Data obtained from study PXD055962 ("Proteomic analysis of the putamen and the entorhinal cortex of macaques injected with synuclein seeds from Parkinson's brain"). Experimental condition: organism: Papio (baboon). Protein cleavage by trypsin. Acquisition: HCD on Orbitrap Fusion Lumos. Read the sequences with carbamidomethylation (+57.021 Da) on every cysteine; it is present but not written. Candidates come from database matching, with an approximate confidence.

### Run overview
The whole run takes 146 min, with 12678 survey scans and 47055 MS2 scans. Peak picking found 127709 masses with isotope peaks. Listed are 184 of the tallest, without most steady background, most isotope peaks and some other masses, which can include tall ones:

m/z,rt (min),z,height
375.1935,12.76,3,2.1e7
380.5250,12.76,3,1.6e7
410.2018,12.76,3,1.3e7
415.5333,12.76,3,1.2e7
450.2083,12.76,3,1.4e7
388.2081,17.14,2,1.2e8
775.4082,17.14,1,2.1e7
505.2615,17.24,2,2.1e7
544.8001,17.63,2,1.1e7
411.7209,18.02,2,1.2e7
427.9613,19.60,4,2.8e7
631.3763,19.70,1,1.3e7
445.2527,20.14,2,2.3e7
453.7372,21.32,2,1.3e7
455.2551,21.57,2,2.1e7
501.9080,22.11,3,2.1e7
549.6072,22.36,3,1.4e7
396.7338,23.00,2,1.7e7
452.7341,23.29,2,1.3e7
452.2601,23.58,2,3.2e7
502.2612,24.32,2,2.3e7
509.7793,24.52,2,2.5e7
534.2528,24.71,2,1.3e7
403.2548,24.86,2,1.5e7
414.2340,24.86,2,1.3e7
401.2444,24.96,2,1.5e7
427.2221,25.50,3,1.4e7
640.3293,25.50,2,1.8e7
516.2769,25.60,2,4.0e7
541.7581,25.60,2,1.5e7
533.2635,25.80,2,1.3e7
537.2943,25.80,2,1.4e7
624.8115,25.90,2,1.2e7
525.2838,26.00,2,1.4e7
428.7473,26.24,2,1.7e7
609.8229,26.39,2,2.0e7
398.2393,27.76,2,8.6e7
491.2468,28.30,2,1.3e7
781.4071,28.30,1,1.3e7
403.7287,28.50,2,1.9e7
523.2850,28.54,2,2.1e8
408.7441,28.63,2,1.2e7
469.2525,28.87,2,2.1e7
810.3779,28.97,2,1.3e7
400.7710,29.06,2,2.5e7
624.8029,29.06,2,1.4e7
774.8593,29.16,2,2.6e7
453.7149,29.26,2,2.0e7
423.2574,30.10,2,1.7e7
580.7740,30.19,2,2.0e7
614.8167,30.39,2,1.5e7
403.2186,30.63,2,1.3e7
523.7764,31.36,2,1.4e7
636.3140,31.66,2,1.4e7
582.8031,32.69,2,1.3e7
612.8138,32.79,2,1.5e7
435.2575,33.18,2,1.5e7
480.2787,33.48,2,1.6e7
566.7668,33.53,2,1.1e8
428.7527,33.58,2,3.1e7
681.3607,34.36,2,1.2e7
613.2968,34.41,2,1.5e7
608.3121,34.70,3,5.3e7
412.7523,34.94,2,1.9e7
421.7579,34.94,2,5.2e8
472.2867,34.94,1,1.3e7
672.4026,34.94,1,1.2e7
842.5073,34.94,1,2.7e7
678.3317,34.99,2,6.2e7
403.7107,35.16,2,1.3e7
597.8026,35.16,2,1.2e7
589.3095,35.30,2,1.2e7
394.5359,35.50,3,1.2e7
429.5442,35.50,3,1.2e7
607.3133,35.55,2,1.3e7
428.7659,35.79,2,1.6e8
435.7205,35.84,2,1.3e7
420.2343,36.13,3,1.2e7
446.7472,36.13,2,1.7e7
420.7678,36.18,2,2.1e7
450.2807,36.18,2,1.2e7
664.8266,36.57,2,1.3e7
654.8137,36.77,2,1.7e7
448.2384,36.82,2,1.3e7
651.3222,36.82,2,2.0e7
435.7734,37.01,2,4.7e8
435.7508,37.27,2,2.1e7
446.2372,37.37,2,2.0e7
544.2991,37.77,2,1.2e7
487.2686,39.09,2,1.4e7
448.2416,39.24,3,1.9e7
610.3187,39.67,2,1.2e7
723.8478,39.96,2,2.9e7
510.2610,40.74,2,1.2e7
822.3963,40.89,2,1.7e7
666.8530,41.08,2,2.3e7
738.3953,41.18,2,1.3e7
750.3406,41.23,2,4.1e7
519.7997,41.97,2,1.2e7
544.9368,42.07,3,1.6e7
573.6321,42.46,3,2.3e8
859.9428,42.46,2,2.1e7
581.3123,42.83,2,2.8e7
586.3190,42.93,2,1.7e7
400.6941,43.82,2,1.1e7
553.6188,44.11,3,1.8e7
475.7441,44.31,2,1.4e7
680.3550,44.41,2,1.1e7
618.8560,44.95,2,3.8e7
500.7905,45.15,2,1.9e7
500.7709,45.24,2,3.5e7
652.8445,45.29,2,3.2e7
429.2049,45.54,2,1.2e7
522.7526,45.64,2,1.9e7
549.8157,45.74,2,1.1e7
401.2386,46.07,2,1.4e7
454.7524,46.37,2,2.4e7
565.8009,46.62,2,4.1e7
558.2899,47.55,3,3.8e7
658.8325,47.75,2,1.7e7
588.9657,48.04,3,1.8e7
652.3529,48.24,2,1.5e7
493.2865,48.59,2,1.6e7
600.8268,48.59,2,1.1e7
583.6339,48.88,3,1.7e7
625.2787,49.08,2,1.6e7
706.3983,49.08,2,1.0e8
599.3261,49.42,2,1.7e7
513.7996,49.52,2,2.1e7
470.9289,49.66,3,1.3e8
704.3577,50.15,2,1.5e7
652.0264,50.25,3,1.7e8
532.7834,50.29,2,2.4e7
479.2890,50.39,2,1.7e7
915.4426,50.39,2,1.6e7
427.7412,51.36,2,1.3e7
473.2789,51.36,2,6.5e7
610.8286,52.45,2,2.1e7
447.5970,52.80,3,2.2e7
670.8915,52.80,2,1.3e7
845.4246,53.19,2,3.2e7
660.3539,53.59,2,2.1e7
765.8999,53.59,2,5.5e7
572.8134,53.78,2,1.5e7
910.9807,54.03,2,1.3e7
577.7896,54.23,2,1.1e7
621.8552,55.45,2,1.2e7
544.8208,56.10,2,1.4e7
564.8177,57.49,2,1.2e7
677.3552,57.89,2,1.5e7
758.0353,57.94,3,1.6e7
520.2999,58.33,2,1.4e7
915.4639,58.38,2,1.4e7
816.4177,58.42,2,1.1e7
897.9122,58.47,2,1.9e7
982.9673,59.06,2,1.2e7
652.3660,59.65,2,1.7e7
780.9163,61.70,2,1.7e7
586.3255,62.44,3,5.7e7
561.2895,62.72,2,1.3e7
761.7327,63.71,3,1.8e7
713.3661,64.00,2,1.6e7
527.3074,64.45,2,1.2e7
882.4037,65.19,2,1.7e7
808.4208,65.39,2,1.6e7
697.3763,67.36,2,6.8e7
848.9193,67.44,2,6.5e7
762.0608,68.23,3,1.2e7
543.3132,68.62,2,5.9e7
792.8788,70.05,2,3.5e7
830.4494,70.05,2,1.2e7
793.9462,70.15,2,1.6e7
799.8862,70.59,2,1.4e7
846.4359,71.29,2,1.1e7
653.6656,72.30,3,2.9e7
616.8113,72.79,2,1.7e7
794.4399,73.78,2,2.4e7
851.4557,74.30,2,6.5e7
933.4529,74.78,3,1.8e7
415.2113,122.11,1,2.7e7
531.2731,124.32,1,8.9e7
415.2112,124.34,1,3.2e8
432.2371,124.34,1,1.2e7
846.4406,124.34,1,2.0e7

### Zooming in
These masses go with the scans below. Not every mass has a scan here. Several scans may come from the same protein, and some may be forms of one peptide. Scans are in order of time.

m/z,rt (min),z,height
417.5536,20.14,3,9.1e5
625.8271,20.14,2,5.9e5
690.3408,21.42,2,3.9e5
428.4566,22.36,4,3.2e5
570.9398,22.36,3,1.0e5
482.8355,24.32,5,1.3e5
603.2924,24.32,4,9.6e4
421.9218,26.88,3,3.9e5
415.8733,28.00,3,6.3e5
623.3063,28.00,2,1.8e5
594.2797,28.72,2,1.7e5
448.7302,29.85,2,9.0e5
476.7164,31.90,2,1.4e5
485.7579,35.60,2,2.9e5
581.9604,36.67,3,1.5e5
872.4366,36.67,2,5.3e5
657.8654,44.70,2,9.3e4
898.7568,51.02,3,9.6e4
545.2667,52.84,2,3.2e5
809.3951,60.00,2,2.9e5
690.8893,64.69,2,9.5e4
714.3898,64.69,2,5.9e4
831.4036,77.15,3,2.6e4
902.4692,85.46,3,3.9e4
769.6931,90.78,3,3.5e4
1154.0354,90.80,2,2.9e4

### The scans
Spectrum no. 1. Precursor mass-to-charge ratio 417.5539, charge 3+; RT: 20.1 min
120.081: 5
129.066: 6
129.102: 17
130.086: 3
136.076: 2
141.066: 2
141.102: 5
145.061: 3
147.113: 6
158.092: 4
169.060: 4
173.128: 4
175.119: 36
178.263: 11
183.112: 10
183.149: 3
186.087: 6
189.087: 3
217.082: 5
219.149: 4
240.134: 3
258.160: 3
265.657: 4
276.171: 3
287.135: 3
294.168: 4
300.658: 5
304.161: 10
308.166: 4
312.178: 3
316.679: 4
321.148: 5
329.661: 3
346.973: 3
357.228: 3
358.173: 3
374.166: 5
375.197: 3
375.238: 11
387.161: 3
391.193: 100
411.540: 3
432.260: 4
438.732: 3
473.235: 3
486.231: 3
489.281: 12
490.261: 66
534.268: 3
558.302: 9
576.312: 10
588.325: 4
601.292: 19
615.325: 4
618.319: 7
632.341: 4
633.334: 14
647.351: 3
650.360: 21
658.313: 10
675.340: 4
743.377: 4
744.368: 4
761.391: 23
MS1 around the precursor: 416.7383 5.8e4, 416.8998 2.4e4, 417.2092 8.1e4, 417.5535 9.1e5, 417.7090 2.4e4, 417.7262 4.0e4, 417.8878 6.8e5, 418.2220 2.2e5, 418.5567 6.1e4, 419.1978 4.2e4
Likeliest peptide: KFVGGSGQVSER
Confidence: 0.99
Protein: Amine oxidase (MAOB, A0A096P0S6, Papio anubis)
Identified fragments:
391.193 y3
490.261 y4
175.119 y1
761.391 b8
601.292 y5-NH3
633.334 b7
489.281 b5
375.238 b3
304.161 y2
576.312 b6
658.313 y6-NH3
558.302 b6-H2O
618.319 y5
186.087 internal-GQ
374.166 y3-NH3
300.658 y5-H2O++
120.081 imm(F)
217.082 internal-SE
615.325 b7-H2O
744.368 b8-NH3
675.340 y6
308.166 b7-H2O++
158.092 y1-NH3
743.377 b8-H2O
432.260 b4
357.228 b3-H2O
189.087 internal-SE-CO
145.061 internal-GS
276.171 b2
329.661 y6-NH3++
287.135 y2-NH3
258.160 b2-H2O
473.235 y4-NH3

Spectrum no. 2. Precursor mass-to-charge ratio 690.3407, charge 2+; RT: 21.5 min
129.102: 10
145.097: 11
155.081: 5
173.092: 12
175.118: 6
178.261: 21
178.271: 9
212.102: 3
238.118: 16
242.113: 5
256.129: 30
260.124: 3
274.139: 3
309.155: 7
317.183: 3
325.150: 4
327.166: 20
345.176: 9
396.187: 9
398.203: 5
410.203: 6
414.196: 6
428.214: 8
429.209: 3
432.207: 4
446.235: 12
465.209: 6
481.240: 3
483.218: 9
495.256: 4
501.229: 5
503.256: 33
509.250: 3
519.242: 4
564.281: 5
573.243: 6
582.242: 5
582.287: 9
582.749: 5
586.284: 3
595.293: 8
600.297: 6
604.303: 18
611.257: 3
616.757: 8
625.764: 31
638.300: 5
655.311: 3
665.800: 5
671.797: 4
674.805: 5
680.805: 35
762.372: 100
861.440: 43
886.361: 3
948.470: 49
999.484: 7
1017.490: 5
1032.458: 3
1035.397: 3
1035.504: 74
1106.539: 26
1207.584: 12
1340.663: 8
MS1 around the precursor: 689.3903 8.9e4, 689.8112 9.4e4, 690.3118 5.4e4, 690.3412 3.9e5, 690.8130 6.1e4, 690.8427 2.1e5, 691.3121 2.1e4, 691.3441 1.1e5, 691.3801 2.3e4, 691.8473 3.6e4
Likeliest peptide: ATTASSVASTGPSSR
Confidence: 0.99
Protein: Microtubule-associated protein (MAP4, A0A8I5N5A1, Papio anubis)
Identified fragments:
762.372 y8
1035.504 y11
948.470 y10
861.440 y9
503.256 y5
256.129 b3-H2O
1106.539 y12
327.166 b4-H2O
604.303 y6
446.235 y4
1207.584 y13
173.092 b2
145.097 a2
345.176 b4
595.293 y13-H2O++
414.196 b5-H2O
175.118 y1
600.297 b7-H2O
155.081 b2-H2O
1017.490 y11-H2O
242.113 internal-GPS
501.229 b6-H2O
432.207 b5
519.242 b6
260.124 internal-TAS
429.209 y4-NH3
509.250 y11-H2O++
274.139 b3
317.183 a4

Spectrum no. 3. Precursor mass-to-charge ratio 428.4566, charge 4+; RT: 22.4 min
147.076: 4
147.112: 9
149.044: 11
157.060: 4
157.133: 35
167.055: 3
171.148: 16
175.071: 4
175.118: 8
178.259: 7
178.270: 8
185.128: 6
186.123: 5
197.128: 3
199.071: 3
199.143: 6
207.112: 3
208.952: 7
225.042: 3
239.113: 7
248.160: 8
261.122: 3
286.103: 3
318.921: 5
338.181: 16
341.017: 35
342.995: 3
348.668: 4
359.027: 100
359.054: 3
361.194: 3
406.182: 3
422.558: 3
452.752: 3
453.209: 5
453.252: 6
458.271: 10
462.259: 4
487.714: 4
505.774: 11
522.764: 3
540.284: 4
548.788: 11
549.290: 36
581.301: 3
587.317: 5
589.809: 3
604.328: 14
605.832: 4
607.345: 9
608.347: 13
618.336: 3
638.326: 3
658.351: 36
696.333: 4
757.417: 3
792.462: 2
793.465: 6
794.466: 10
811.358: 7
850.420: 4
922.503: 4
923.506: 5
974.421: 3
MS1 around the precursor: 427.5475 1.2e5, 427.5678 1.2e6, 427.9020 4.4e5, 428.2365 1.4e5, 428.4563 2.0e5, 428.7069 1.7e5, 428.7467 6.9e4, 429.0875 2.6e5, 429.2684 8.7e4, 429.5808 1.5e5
Likeliest peptide: ITHTGQVYDDKDYR
Confidence: 0.90
Protein: NADH dehydrogenase [ubiquinone] iron-sulfur protein 6, mitochondrial (NDUFS6, A0A096N4A6, Papio anubis)
Identified fragments:
338.181 y2
175.118 y1
811.358 y6
453.209 y3
487.714 y7++
696.333 y5
348.668 y5++
974.421 y7
406.182 y6++
581.301 y4
638.326 b6
197.128 b2-H2O

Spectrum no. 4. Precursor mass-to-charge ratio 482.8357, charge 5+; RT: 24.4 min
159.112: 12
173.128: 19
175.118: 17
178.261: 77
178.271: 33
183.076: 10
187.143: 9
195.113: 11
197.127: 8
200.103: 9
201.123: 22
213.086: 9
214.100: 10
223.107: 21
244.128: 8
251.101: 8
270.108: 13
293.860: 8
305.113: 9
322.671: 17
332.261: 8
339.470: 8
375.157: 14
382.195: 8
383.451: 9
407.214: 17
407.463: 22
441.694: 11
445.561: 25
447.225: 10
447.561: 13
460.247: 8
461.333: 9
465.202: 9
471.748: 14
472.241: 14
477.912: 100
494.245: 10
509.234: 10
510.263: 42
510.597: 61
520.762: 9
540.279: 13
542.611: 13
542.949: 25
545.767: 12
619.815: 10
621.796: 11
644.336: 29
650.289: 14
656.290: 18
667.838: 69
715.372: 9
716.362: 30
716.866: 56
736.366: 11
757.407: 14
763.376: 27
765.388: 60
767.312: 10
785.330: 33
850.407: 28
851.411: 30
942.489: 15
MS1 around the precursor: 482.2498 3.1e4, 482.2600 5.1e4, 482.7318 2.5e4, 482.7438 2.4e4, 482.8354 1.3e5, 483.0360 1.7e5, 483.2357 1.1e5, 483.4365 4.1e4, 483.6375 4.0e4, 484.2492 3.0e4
Likeliest peptide: GPDKEEEPPPPASHGQGWRPGGK
Confidence: 0.90
Protein: Seipin (BSCL2, A0A096MPF1, Papio anubis)
Identified fragments:
477.912 y14+++
667.838 y13++
510.597 y15+++ iso1
510.263 y15+++
785.330 b7
716.362 y14++
445.561 y13+++
656.290 b6
942.489 y9
471.748 y9++
757.407 y7
540.279 y10++
270.108 b3
542.611 y16+++
441.694 b8++
767.312 b7-H2O
509.234 b15+++
244.128 y3-NH3

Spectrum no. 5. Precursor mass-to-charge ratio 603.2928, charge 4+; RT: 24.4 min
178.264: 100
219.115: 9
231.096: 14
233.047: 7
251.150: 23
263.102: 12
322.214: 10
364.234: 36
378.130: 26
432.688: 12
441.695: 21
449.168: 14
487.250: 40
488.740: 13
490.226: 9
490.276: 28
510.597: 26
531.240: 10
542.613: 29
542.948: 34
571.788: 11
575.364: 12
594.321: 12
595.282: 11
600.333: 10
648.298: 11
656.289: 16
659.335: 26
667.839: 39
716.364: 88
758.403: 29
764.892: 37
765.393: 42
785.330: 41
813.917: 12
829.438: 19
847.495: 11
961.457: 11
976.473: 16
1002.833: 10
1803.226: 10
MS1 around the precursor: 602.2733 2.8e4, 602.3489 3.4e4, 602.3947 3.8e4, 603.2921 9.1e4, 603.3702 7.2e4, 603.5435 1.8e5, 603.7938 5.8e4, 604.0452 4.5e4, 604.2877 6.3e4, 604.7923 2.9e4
Same neutral mass as scan 4, in a different charge state and at about the same time. Shared peaks include that scan's b6, b7, b8++, y13++, y14++ and y16+++.
Likeliest peptide: GPDKEEEPPPPASHGQGWRPGGK
Confidence: 0.60
Could also be: something else 0.40
Protein: Seipin (BSCL2, A0A096MPF1, Papio anubis), if the peptide is right
Identified fragments:
716.364 y14++
765.393 y15++ iso1
785.330 b7
667.839 y13++
764.892 y15++
542.948 y16+++ iso1
542.613 y16+++
441.695 b8++
656.289 b6
432.688 b8-H2O++
490.226 b9++

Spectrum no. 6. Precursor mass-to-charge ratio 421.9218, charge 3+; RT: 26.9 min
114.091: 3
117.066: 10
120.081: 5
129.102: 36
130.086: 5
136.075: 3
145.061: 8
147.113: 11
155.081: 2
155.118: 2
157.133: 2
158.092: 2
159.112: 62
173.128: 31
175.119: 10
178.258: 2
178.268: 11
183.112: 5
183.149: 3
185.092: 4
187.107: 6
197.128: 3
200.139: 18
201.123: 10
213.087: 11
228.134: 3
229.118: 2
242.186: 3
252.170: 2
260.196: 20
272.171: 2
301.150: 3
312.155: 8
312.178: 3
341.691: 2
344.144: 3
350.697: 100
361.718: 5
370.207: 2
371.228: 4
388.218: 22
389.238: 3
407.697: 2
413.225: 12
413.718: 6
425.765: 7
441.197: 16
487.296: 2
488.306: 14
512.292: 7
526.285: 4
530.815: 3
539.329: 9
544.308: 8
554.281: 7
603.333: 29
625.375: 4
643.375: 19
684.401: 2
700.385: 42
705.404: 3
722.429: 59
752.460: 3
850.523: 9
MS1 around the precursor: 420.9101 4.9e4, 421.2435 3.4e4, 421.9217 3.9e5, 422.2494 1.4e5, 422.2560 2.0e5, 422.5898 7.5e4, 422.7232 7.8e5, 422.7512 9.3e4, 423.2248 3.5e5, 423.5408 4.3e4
Likeliest peptide: SVNIKPLVTHR
Confidence: 0.99
Protein: Sorbitol dehydrogenase (SORD, A0A2I3MAV2, Papio anubis)
Identified fragments:
159.112 a2
722.429 y6
413.225 y3
175.119 y1
850.523 y7
539.329 y9++
512.292 y4
425.765 y7++
187.107 b2
361.718 y6++
625.375 y5
301.150 b3
312.178 y2
530.815 y9-NH3++
752.460 b7
705.404 y6-NH3
158.092 y1-NH3

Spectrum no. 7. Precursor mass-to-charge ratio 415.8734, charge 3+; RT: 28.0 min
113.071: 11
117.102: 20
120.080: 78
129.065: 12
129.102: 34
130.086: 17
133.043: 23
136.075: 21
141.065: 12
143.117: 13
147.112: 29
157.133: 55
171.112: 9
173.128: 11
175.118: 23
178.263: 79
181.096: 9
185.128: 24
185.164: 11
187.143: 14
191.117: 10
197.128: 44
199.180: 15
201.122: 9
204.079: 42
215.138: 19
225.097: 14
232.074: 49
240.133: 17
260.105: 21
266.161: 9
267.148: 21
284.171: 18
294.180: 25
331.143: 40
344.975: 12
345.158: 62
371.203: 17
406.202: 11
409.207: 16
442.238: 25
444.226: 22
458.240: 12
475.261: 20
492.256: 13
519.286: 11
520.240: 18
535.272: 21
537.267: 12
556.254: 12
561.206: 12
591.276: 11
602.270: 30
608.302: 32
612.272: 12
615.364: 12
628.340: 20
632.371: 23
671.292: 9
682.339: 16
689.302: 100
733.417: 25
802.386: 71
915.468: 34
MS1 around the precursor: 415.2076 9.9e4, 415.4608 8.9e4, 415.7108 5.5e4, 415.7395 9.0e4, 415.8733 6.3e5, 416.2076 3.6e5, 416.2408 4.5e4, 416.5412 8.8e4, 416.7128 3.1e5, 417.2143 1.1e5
Likeliest peptide: VCALLSCASHK
Confidence: 0.99
Protein: aldose reductase (A0A096N0G7, Papio anubis)
Identified fragments:
689.302 y6
802.386 y7
345.158 y6++
331.143 b3
915.468 y8
129.102 y1-H2O
602.270 y5
147.112 y1
442.238 y4
133.043 imm(C(cam))
444.226 b4
260.105 b2
284.171 y2
130.086 y1-NH3
371.203 y3
458.240 y8++
266.161 y2-H2O
671.292 y6-H2O

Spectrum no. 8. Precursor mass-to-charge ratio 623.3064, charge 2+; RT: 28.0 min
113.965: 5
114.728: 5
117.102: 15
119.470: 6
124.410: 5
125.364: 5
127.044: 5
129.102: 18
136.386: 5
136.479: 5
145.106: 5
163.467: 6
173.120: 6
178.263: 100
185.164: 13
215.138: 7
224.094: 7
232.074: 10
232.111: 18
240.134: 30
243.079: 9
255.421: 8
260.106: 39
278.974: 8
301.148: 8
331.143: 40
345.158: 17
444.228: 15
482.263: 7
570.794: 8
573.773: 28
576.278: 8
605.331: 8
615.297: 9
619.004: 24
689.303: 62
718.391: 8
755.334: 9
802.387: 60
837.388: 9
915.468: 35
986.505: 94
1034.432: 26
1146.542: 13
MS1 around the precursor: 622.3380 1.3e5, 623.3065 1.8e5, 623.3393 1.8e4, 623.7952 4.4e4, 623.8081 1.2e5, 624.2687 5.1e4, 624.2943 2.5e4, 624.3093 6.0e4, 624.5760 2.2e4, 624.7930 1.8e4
Same neutral mass as scan 7, at another charge and at about the same time. Recurring here: that scan's b2, b3, b4, y6, y6++, y7 and y8.
Likeliest peptide: VCALLSCASHK
Confidence: 0.99
Protein: aldose reductase (A0A096N0G7, Papio anubis)
Identified fragments:
986.505 y9
689.303 y6
802.387 y7
331.143 b3
260.106 b2
915.468 y8
573.773 y10++
129.102 y1-H2O
232.111 a2
345.158 y6++
444.228 b4
1146.542 y10
232.074 internal-CA

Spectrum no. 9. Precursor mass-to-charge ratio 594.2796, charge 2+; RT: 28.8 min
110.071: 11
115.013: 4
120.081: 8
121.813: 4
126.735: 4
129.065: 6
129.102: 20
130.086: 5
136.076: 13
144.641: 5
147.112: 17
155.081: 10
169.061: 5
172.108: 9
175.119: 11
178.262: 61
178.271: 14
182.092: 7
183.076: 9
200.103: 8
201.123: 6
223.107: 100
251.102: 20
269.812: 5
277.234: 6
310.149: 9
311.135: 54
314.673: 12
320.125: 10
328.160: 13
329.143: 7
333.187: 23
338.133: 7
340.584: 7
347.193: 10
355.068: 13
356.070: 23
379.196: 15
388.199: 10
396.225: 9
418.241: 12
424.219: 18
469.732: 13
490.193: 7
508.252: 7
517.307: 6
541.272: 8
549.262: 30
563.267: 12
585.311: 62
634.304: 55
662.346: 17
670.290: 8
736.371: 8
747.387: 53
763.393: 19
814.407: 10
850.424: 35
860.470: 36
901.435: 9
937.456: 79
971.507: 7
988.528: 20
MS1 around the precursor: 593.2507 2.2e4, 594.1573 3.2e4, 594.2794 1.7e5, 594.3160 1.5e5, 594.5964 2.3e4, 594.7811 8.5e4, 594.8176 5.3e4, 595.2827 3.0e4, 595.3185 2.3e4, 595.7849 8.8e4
Likeliest peptide: SYSSTLTDTGR
Confidence: 0.99
Protein: Sorbin and SH3 domain containing 2 (SORBS2, A0A096MVN1, Papio anubis)
Identified fragments:
223.107 a2
937.456 y9
850.424 y8
549.262 y5
333.187 y3
251.102 b2
763.393 y7
662.346 y6
136.076 imm(Y)
175.119 y1
320.125 b3-H2O
338.133 b3

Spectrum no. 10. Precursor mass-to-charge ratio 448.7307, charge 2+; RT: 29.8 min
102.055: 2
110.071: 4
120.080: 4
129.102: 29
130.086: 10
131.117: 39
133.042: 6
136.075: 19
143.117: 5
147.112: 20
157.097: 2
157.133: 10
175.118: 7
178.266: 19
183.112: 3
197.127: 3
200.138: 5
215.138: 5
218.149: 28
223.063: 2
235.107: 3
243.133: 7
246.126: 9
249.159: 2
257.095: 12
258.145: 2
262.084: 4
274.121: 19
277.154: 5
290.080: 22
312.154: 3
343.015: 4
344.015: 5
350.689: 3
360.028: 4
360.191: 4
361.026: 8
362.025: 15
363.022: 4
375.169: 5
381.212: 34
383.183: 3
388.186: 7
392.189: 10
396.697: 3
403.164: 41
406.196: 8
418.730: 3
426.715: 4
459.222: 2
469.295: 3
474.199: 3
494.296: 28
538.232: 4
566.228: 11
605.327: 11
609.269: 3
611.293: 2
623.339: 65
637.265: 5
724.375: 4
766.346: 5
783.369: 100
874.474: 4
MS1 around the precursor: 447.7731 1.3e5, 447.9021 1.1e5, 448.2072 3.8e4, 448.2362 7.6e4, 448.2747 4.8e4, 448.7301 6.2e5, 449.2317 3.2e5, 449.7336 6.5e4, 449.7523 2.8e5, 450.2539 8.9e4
Likeliest peptide: ICELYAK
Confidence: 0.50
Could also be: LCELYAK 0.50
The I/L forms fit the peaks equally well.
Protein: Amine oxidase (MAOB, A0A096P0S6, Papio anubis)
Identified fragments (best match):
783.369 y6
623.339 y5
403.164 b3
381.212 y3
129.102 y1-H2O
494.296 y4
218.149 y2
290.080 internal-CE
147.112 y1
274.121 b2
136.075 imm(Y)
605.327 y5-H2O
566.228 internal-CELY
392.189 y6++
130.086 y1-NH3
246.126 a2
406.196 internal-ELY
243.133 internal-EL
388.186 internal-ELY-H2O
133.042 imm(C(cam))
215.138 internal-EL-CO
766.346 y6-NH3
375.169 a3
200.138 y2-H2O
277.154 internal-LY
262.084 internal-CE-CO
235.107 internal-YA
383.183 y6-H2O++
249.159 internal-LY-CO
102.055 imm(E)

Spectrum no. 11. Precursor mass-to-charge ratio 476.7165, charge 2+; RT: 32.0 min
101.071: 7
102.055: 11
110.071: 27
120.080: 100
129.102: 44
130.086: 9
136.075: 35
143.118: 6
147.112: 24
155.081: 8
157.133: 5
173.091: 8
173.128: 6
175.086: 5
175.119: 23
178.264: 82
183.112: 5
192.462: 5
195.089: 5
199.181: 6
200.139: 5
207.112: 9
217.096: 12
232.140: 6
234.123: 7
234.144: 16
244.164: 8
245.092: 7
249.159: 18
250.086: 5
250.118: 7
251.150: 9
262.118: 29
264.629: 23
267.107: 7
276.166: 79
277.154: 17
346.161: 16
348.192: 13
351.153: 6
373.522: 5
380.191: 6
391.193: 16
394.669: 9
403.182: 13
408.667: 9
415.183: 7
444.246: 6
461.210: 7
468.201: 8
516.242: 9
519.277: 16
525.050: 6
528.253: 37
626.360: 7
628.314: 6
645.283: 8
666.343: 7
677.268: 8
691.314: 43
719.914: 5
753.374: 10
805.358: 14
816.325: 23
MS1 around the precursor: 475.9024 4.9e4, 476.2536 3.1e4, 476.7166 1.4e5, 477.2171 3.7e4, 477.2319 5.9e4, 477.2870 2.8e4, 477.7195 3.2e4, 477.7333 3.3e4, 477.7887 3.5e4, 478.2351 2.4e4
Likeliest peptide: FNYHDTR
Confidence: 0.99
Protein: Septin (SEPTIN11, A0A2I3LV20, Papio anubis)
Identified fragments:
120.080 imm(F)
276.166 y2
691.314 y5
528.253 y4
136.075 imm(Y)
262.118 b2
110.071 imm(H)
264.629 y4++
175.119 y1
346.161 y5++
391.193 y3
805.358 y6
403.182 y6++
394.669 y6-NH3++
468.201 parent-NH3++
677.268 b5
234.123 a2
245.092 b2-NH3

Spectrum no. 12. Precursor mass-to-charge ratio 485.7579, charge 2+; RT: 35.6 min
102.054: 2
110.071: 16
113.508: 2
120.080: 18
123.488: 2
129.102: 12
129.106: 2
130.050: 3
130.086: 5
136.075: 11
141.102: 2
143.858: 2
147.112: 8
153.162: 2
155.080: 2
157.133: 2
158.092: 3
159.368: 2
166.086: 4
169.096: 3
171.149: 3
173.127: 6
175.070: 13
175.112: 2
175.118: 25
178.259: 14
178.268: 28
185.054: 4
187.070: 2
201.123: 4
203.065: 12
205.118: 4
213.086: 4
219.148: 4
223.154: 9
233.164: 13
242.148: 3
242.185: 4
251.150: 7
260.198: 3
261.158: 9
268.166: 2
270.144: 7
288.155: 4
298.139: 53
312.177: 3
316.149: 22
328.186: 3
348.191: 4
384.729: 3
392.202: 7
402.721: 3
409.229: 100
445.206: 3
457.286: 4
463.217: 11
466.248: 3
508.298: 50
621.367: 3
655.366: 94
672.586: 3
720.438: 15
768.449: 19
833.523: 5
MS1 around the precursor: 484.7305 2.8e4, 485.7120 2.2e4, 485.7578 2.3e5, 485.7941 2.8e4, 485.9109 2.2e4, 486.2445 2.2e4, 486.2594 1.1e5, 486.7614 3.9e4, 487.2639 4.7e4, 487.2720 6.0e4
Likeliest peptide: DSLFVPHR
Confidence: 0.99
Protein: Sodium channel protein (SCN2A, A0A096MV77, Papio anubis)
Identified fragments:
409.229 y3
655.366 y5
298.139 b3-H2O
508.298 y4
175.118 y1
316.149 b3
768.449 y6
120.080 imm(F)
110.071 imm(H)
175.070 a2
233.164 internal-LF-CO
203.065 b2
463.217 b4
261.158 internal-LF
392.202 y3-NH3
173.127 internal-SL-CO
348.191 internal-SLF
185.054 b2-H2O
288.155 a3
201.123 internal-SL
312.177 y2
328.186 y5++
445.206 b4-H2O
384.729 y6++
158.092 y1-NH3

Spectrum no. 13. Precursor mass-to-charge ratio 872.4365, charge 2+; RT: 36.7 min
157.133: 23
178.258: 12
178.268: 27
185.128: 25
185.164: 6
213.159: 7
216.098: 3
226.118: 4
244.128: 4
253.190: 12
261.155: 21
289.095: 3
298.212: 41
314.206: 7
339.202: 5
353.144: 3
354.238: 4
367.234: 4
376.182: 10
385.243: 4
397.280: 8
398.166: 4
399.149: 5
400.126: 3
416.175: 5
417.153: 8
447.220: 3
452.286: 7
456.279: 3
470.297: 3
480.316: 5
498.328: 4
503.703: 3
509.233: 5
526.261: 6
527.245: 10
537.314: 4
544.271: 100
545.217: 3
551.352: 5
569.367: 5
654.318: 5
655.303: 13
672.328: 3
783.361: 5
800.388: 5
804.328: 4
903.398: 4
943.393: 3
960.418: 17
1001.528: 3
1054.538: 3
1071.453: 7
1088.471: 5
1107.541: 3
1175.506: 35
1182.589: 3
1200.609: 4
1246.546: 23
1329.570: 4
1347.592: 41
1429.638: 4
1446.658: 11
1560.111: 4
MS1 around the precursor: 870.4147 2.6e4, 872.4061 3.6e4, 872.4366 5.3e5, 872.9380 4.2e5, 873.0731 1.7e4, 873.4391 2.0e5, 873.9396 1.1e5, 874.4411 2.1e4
Likeliest peptide: ALLVTASQCQQPADNK
Confidence: 0.99
Protein: Adenylyl cyclase-associated protein (A0A096N1K2, Papio anubis)
Identified fragments:
544.271 y5
298.212 b3
1347.592 y12
1175.506 y10
185.128 b2
1246.546 y11
157.133 a2
261.155 y2
960.418 y8
655.303 y6-NH3
1446.658 y13
527.245 y5-NH3
376.182 y3
397.280 b4
417.153 internal-QCQ
1071.453 y9-NH3
213.159 internal-LV
314.206 internal-LVT
526.261 y5-H2O
185.164 internal-LV-CO
1088.471 y9
783.361 y7-NH3
551.352 b6-H2O
569.367 b6
654.318 y6-H2O
800.388 y7
480.316 b5-H2O
498.328 b5
1200.609 b11
398.166 internal-PADN
226.118 internal-QP
385.243 internal-LVTA
244.128 y2-NH3
1429.638 y13-NH3
289.095 internal-QC
1182.589 b11-H2O
1054.538 b10-H2O
943.393 y8-NH3
672.328 y6
447.220 y4
216.098 internal-SQ

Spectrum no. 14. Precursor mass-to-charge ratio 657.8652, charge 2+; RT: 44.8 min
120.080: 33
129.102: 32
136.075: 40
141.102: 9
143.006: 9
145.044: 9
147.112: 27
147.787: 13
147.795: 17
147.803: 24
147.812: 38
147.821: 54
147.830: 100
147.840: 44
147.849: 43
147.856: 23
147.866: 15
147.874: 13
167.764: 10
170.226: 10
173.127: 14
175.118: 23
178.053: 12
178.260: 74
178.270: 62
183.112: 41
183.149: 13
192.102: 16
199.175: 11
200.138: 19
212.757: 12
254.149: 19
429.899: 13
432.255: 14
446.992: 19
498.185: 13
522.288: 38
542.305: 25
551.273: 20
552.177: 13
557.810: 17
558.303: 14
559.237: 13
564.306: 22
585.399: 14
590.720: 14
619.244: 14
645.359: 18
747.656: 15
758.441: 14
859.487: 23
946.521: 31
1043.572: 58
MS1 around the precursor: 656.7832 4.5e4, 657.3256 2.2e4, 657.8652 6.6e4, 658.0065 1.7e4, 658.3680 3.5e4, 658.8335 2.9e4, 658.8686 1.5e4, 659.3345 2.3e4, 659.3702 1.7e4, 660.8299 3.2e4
Likeliest peptide: LSAPSTLLQEQK
Confidence: 0.99
Protein: Sorbin and SH3 domain containing 1 (SORBS1, A0A2I3M4U0, Papio anubis)
Identified fragments:
1043.572 y9
183.112 b2-H2O
522.288 y9++
129.102 y1-H2O
946.521 y8
147.112 y1
859.487 y7
254.149 b3-H2O
645.359 y5
557.810 y10++
758.441 y6
173.127 a2

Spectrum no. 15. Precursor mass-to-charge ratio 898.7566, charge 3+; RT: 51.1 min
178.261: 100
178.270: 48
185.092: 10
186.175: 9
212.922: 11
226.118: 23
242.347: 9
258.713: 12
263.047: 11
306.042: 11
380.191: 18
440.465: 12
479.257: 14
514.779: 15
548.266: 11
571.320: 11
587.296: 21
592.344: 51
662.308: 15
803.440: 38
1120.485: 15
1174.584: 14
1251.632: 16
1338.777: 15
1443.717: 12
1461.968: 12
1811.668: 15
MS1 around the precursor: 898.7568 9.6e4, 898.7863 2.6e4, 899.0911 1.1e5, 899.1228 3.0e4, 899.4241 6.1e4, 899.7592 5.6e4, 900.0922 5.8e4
Likeliest peptide: LEHVLPNPQLLCCDNTQNDANTK
Confidence: 0.90
Protein: SH3-containing GRB2-like protein 3-interacting protein 1 (SGIP1, A0A096N715, Papio anubis)
Identified fragments:
592.344 b5
803.440 b7
380.191 b3
514.779 b9++
1120.485 y10
662.308 y6
479.257 b4
548.266 y5
571.320 b10++

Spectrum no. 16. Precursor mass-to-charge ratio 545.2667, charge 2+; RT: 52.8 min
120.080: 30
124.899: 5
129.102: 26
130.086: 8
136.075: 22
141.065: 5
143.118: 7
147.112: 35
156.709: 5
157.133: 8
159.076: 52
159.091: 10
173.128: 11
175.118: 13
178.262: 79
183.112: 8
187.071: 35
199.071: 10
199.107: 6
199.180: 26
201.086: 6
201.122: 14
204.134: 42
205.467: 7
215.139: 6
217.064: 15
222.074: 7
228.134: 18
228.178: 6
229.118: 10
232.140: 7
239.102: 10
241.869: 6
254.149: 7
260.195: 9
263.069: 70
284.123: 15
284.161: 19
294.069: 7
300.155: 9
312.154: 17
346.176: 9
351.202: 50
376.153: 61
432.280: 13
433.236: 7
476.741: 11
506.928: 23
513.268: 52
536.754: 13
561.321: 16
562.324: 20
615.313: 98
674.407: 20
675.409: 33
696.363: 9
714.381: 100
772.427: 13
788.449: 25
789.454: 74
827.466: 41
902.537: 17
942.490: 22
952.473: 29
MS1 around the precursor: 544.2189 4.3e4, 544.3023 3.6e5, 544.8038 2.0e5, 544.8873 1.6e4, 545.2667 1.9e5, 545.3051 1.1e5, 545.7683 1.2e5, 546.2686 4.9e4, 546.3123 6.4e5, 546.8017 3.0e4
Likeliest peptide: M(+15.99)DLVTYFGK
Confidence: 0.99
Protein: 2',3'-cyclic-nucleotide 3'-phosphodiesterase (CNP, A0A096P5R1, Papio anubis)
Identified fragments:
714.381 y6
615.313 y5
263.069 b2
376.153 b3
513.268 parent-CH4SO++
351.202 y3
204.134 y2
827.466 y7
147.112 y1
120.080 imm(F)
129.102 y1-H2O
136.075 imm(Y)
942.490 y8
312.154 b3-CH4SO
201.122 internal-VT
536.754 parent-NH3++
173.128 internal-VT-CO
229.118 internal-DL
199.071 b2-CH4SO
183.112 internal-VT-H2O
130.086 y1-NH3
Another precursor seems to contribute: DALNIETAIK/2 at m/z 544.30, with b2 187.071, y2 260.195, b3 300.155, y4 432.280, y5 561.321, y6 674.407, y7 788.449

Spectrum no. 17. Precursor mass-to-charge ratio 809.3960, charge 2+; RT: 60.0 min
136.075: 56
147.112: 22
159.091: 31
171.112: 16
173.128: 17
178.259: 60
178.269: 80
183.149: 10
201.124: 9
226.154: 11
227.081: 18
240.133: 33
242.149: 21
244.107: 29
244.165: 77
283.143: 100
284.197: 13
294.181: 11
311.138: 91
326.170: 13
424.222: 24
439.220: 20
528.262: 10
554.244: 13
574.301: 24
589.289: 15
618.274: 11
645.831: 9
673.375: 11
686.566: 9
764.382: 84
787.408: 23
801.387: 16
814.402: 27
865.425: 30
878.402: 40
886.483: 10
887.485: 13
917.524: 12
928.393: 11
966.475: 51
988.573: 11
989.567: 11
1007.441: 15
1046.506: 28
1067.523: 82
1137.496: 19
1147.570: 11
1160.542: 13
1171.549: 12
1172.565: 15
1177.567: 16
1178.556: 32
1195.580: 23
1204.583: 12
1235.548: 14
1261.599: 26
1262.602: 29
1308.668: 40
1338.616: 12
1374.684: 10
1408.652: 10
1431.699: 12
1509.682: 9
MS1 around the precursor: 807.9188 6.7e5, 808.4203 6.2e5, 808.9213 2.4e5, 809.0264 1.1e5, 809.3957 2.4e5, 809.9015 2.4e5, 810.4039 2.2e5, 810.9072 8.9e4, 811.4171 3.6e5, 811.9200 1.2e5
Likeliest peptide: WGLGGTCVNVGCIPK
Confidence: 0.99
Protein: Thioredoxin reductase 1, cytoplasmic (TXNRD1, A0A096N357, Papio anubis)
Identified fragments:
244.165 y2
159.091 imm(W)
1262.602 y12 iso1
244.107 b2
1046.506 y9
1261.599 y12
574.301 y5
787.408 y7
147.112 y1
1431.699 y14
1204.583 y11
928.393 b9-NH3
226.154 y2-H2O
1147.570 y10
673.375 y6
1374.684 y13
886.483 y8

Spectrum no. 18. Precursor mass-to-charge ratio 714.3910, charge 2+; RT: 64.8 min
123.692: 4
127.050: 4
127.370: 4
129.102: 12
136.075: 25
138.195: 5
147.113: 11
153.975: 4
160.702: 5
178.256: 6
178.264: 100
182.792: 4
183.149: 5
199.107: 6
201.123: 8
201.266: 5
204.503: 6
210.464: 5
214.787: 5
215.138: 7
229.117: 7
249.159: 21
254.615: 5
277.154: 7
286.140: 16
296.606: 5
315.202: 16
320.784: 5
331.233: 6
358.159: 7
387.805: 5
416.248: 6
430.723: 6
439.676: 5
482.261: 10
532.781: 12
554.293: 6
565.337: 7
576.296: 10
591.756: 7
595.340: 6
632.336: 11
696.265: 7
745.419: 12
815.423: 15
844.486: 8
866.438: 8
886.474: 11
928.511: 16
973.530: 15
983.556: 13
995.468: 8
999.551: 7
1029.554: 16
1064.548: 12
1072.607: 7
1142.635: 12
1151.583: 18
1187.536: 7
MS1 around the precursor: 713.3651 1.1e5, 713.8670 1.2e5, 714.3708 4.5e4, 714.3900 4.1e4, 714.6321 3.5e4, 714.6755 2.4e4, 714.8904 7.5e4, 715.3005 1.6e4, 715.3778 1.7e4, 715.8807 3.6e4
Likeliest peptide: DGILTLANN(+0.98)VTPAK
Confidence: 0.50
Could also be: DGILTLAN(+0.98)NVTPAK 0.45
These differ only in where the modification sits.
Protein: Microtubule-associated protein (MAP4, A0A8I5N5A1, Papio anubis)
Identified fragments (best match):
1029.554 y10
286.140 b3
315.202 y3
928.511 y9
815.423 y8
129.102 y1-H2O
1142.635 y11
147.113 y1
482.261 b5-H2O
201.123 y2-NH3
416.248 y4
595.340 b6-H2O

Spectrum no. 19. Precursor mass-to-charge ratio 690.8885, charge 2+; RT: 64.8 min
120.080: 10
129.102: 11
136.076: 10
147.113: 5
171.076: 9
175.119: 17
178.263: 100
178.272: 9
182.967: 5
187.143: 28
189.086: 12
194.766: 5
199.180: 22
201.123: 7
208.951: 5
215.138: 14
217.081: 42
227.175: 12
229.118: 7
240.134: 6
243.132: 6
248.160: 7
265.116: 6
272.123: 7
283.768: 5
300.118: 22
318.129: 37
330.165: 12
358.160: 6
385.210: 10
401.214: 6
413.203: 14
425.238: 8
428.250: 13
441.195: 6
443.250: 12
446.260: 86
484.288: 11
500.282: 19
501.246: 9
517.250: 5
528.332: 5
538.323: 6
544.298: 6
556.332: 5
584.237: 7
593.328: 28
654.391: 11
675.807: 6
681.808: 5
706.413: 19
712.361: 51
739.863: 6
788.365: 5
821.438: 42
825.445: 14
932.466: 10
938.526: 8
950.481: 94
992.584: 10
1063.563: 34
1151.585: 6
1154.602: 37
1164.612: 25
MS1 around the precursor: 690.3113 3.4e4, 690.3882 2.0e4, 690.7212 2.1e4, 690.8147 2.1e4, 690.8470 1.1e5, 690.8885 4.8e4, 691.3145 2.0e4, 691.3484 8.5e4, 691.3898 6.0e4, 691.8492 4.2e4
Likeliest peptide: LISELLPDVPER
Confidence: 0.99
Protein: Sorbin and SH3 domain containing 2 (SORBS2, A0A096MVN1, Papio anubis)
Identified fragments:
712.361 y6
1154.602 y10
199.180 a2
500.282 y4
175.119 y1
825.445 y7
227.175 b2
330.165 internal-ISE
443.250 b4
938.526 y8
425.238 b4-H2O
538.323 b5-H2O
401.214 y3
441.195 internal-DVPE
556.332 b5
Another precursor seems to contribute: TDTLEDLFPTTK/2 at m/z 690.85, with y1 147.113, b2 217.081, y2 248.160, b3 318.129, y4 446.260, y5 593.328, y6 706.413, b7 788.365, y7 821.438, y8 950.481, y9 1063.563, y10 1164.612

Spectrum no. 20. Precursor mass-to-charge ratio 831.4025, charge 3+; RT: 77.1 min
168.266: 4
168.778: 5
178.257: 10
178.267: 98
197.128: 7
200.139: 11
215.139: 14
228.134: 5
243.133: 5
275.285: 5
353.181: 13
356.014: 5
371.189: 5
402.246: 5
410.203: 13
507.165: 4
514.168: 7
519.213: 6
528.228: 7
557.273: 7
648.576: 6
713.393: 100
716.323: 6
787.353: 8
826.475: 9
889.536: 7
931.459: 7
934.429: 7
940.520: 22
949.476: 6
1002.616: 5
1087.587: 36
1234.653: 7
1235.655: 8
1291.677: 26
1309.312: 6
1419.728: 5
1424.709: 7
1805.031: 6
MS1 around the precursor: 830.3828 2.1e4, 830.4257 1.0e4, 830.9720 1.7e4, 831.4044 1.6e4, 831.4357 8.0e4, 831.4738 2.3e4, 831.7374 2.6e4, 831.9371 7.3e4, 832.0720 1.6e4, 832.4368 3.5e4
Likeliest peptide: no reliable match
Several fragments fit a peptide of similar m/z: EIQGFFNIPVDNLR/2 at m/z 831.43, with b2 243.133, b3 371.189, y3 402.246, y6 713.393, y7 826.475, y8 940.520, b8 949.476, y9 1087.587, y10 1234.653, y11 1291.677

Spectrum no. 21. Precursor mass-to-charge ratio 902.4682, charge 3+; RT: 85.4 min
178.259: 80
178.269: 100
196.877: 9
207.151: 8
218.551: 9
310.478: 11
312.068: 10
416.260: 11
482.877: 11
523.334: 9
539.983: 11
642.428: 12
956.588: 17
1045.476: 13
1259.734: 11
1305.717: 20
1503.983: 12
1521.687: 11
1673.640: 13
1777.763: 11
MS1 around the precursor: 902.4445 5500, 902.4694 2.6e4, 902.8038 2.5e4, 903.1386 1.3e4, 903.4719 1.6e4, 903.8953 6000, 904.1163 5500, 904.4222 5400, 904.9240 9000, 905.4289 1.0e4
Likeliest peptide: VVAQSTNSEEIIEGEYNTVLLAIGR
Confidence: 0.60
Could also be: something else 0.40
Protein: Thioredoxin reductase 1, cytoplasmic (TXNRD1, A0A096N357, Papio anubis), if the peptide is right
Identified fragments:
1305.717 y12
956.588 y9
1045.476 b10
642.428 y6
416.260 y4

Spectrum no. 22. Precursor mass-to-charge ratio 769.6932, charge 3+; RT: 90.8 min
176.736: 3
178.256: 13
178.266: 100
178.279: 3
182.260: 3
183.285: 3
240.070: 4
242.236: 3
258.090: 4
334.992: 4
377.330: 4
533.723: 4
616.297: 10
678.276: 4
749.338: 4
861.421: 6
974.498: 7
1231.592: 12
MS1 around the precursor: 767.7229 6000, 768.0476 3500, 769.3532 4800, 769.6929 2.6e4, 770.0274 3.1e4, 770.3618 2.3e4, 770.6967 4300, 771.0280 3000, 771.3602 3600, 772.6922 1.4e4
Likeliest peptide: EDQFSALGLDPCLLEDELDK
Confidence: 0.60
Could also be: something else 0.40
Protein: Transporter (SLC6A17, A0A096N2L2, Papio anubis), if the peptide is right
Identified fragments:
1231.592 y10
616.297 y10++
974.498 y8
861.421 y7
678.276 b6

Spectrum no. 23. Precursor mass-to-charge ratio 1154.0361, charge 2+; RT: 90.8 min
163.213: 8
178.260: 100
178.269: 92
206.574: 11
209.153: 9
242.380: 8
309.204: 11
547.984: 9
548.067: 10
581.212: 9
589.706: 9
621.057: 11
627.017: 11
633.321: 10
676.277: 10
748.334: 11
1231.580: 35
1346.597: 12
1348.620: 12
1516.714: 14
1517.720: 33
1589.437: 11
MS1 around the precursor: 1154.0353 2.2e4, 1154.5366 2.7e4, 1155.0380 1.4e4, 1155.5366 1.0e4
Likeliest peptide: EDQFSALGLDPCLLEDELDK
Confidence: 0.60
Could also be: something else 0.40
Protein: Transporter (SLC6A17, A0A096N2L2, Papio anubis), if the peptide is right
Identified fragments:
1231.580 y10
1516.714 y13
1346.597 y11
748.334 y6

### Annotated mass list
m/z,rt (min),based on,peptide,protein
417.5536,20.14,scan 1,KFVGGSGQVSER,MAOB
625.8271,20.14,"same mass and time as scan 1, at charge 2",KFVGGSGQVSER,MAOB
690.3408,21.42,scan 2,ATTASSVASTGPSSR,MAP4
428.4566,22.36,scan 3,ITHTGQVYDDKDYR,NDUFS6
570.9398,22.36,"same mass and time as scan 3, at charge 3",ITHTGQVYDDKDYR,NDUFS6
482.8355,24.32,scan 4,GPDKEEEPPPPASHGQGWRPGGK,BSCL2
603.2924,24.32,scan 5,GPDKEEEPPPPASHGQGWRPGGK (uncertain),"BSCL2, if the peptide is right"
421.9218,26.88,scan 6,SVNIKPLVTHR,SORD
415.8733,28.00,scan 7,VCALLSCASHK,aldose reductase (A0A096N0G7)
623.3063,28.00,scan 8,VCALLSCASHK,aldose reductase (A0A096N0G7)
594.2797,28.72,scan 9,SYSSTLTDTGR,SORBS2
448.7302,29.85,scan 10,ICELYAK (I or L uncertain),MAOB
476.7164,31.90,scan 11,FNYHDTR,SEPTIN11
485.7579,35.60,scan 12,DSLFVPHR,SCN2A
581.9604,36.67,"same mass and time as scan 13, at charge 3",ALLVTASQCQQPADNK,Adenylyl cyclase-associated protein (A0A096N1K2)
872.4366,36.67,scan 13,ALLVTASQCQQPADNK,Adenylyl cyclase-associated protein (A0A096N1K2)
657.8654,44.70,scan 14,LSAPSTLLQEQK,SORBS1
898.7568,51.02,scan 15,LEHVLPNPQLLCCDNTQNDANTK,SGIP1
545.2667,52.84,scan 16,M(+15.99)DLVTYFGK,CNP
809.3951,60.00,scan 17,WGLGGTCVNVGCIPK,TXNRD1
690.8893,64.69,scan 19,LISELLPDVPER,SORBS2
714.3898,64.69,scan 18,DGILTLANN(+0.98)VTPAK (site uncertain),MAP4
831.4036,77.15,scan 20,unknown,-
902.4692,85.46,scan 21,VVAQSTNSEEIIEGEYNTVLLAIGR (uncertain),"TXNRD1, if the peptide is right"
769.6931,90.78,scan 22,EDQFSALGLDPCLLEDELDK (uncertain),"SLC6A17, if the peptide is right"
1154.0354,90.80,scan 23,EDQFSALGLDPCLLEDELDK (uncertain),"SLC6A17, if the peptide is right"

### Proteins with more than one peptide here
- Scans 1 and 10: 2 peptides of Amine oxidase (MAOB, A0A096P0S6, Papio anubis). These scans cover residues 201-212 and 356-362 of its 512 residues.
- Scans 2 and 18: 2 peptides of Microtubule-associated protein (MAP4, A0A8I5N5A1, Papio anubis). These scans cover residues 533-546 and 1927-1941 of its 2290 residues.
- Scans 9 and 19: 2 peptides of Sorbin and SH3 domain containing 2 (SORBS2, A0A096MVN1, Papio anubis). These scans cover residues 846-857 and 927-937 of its 1186 residues.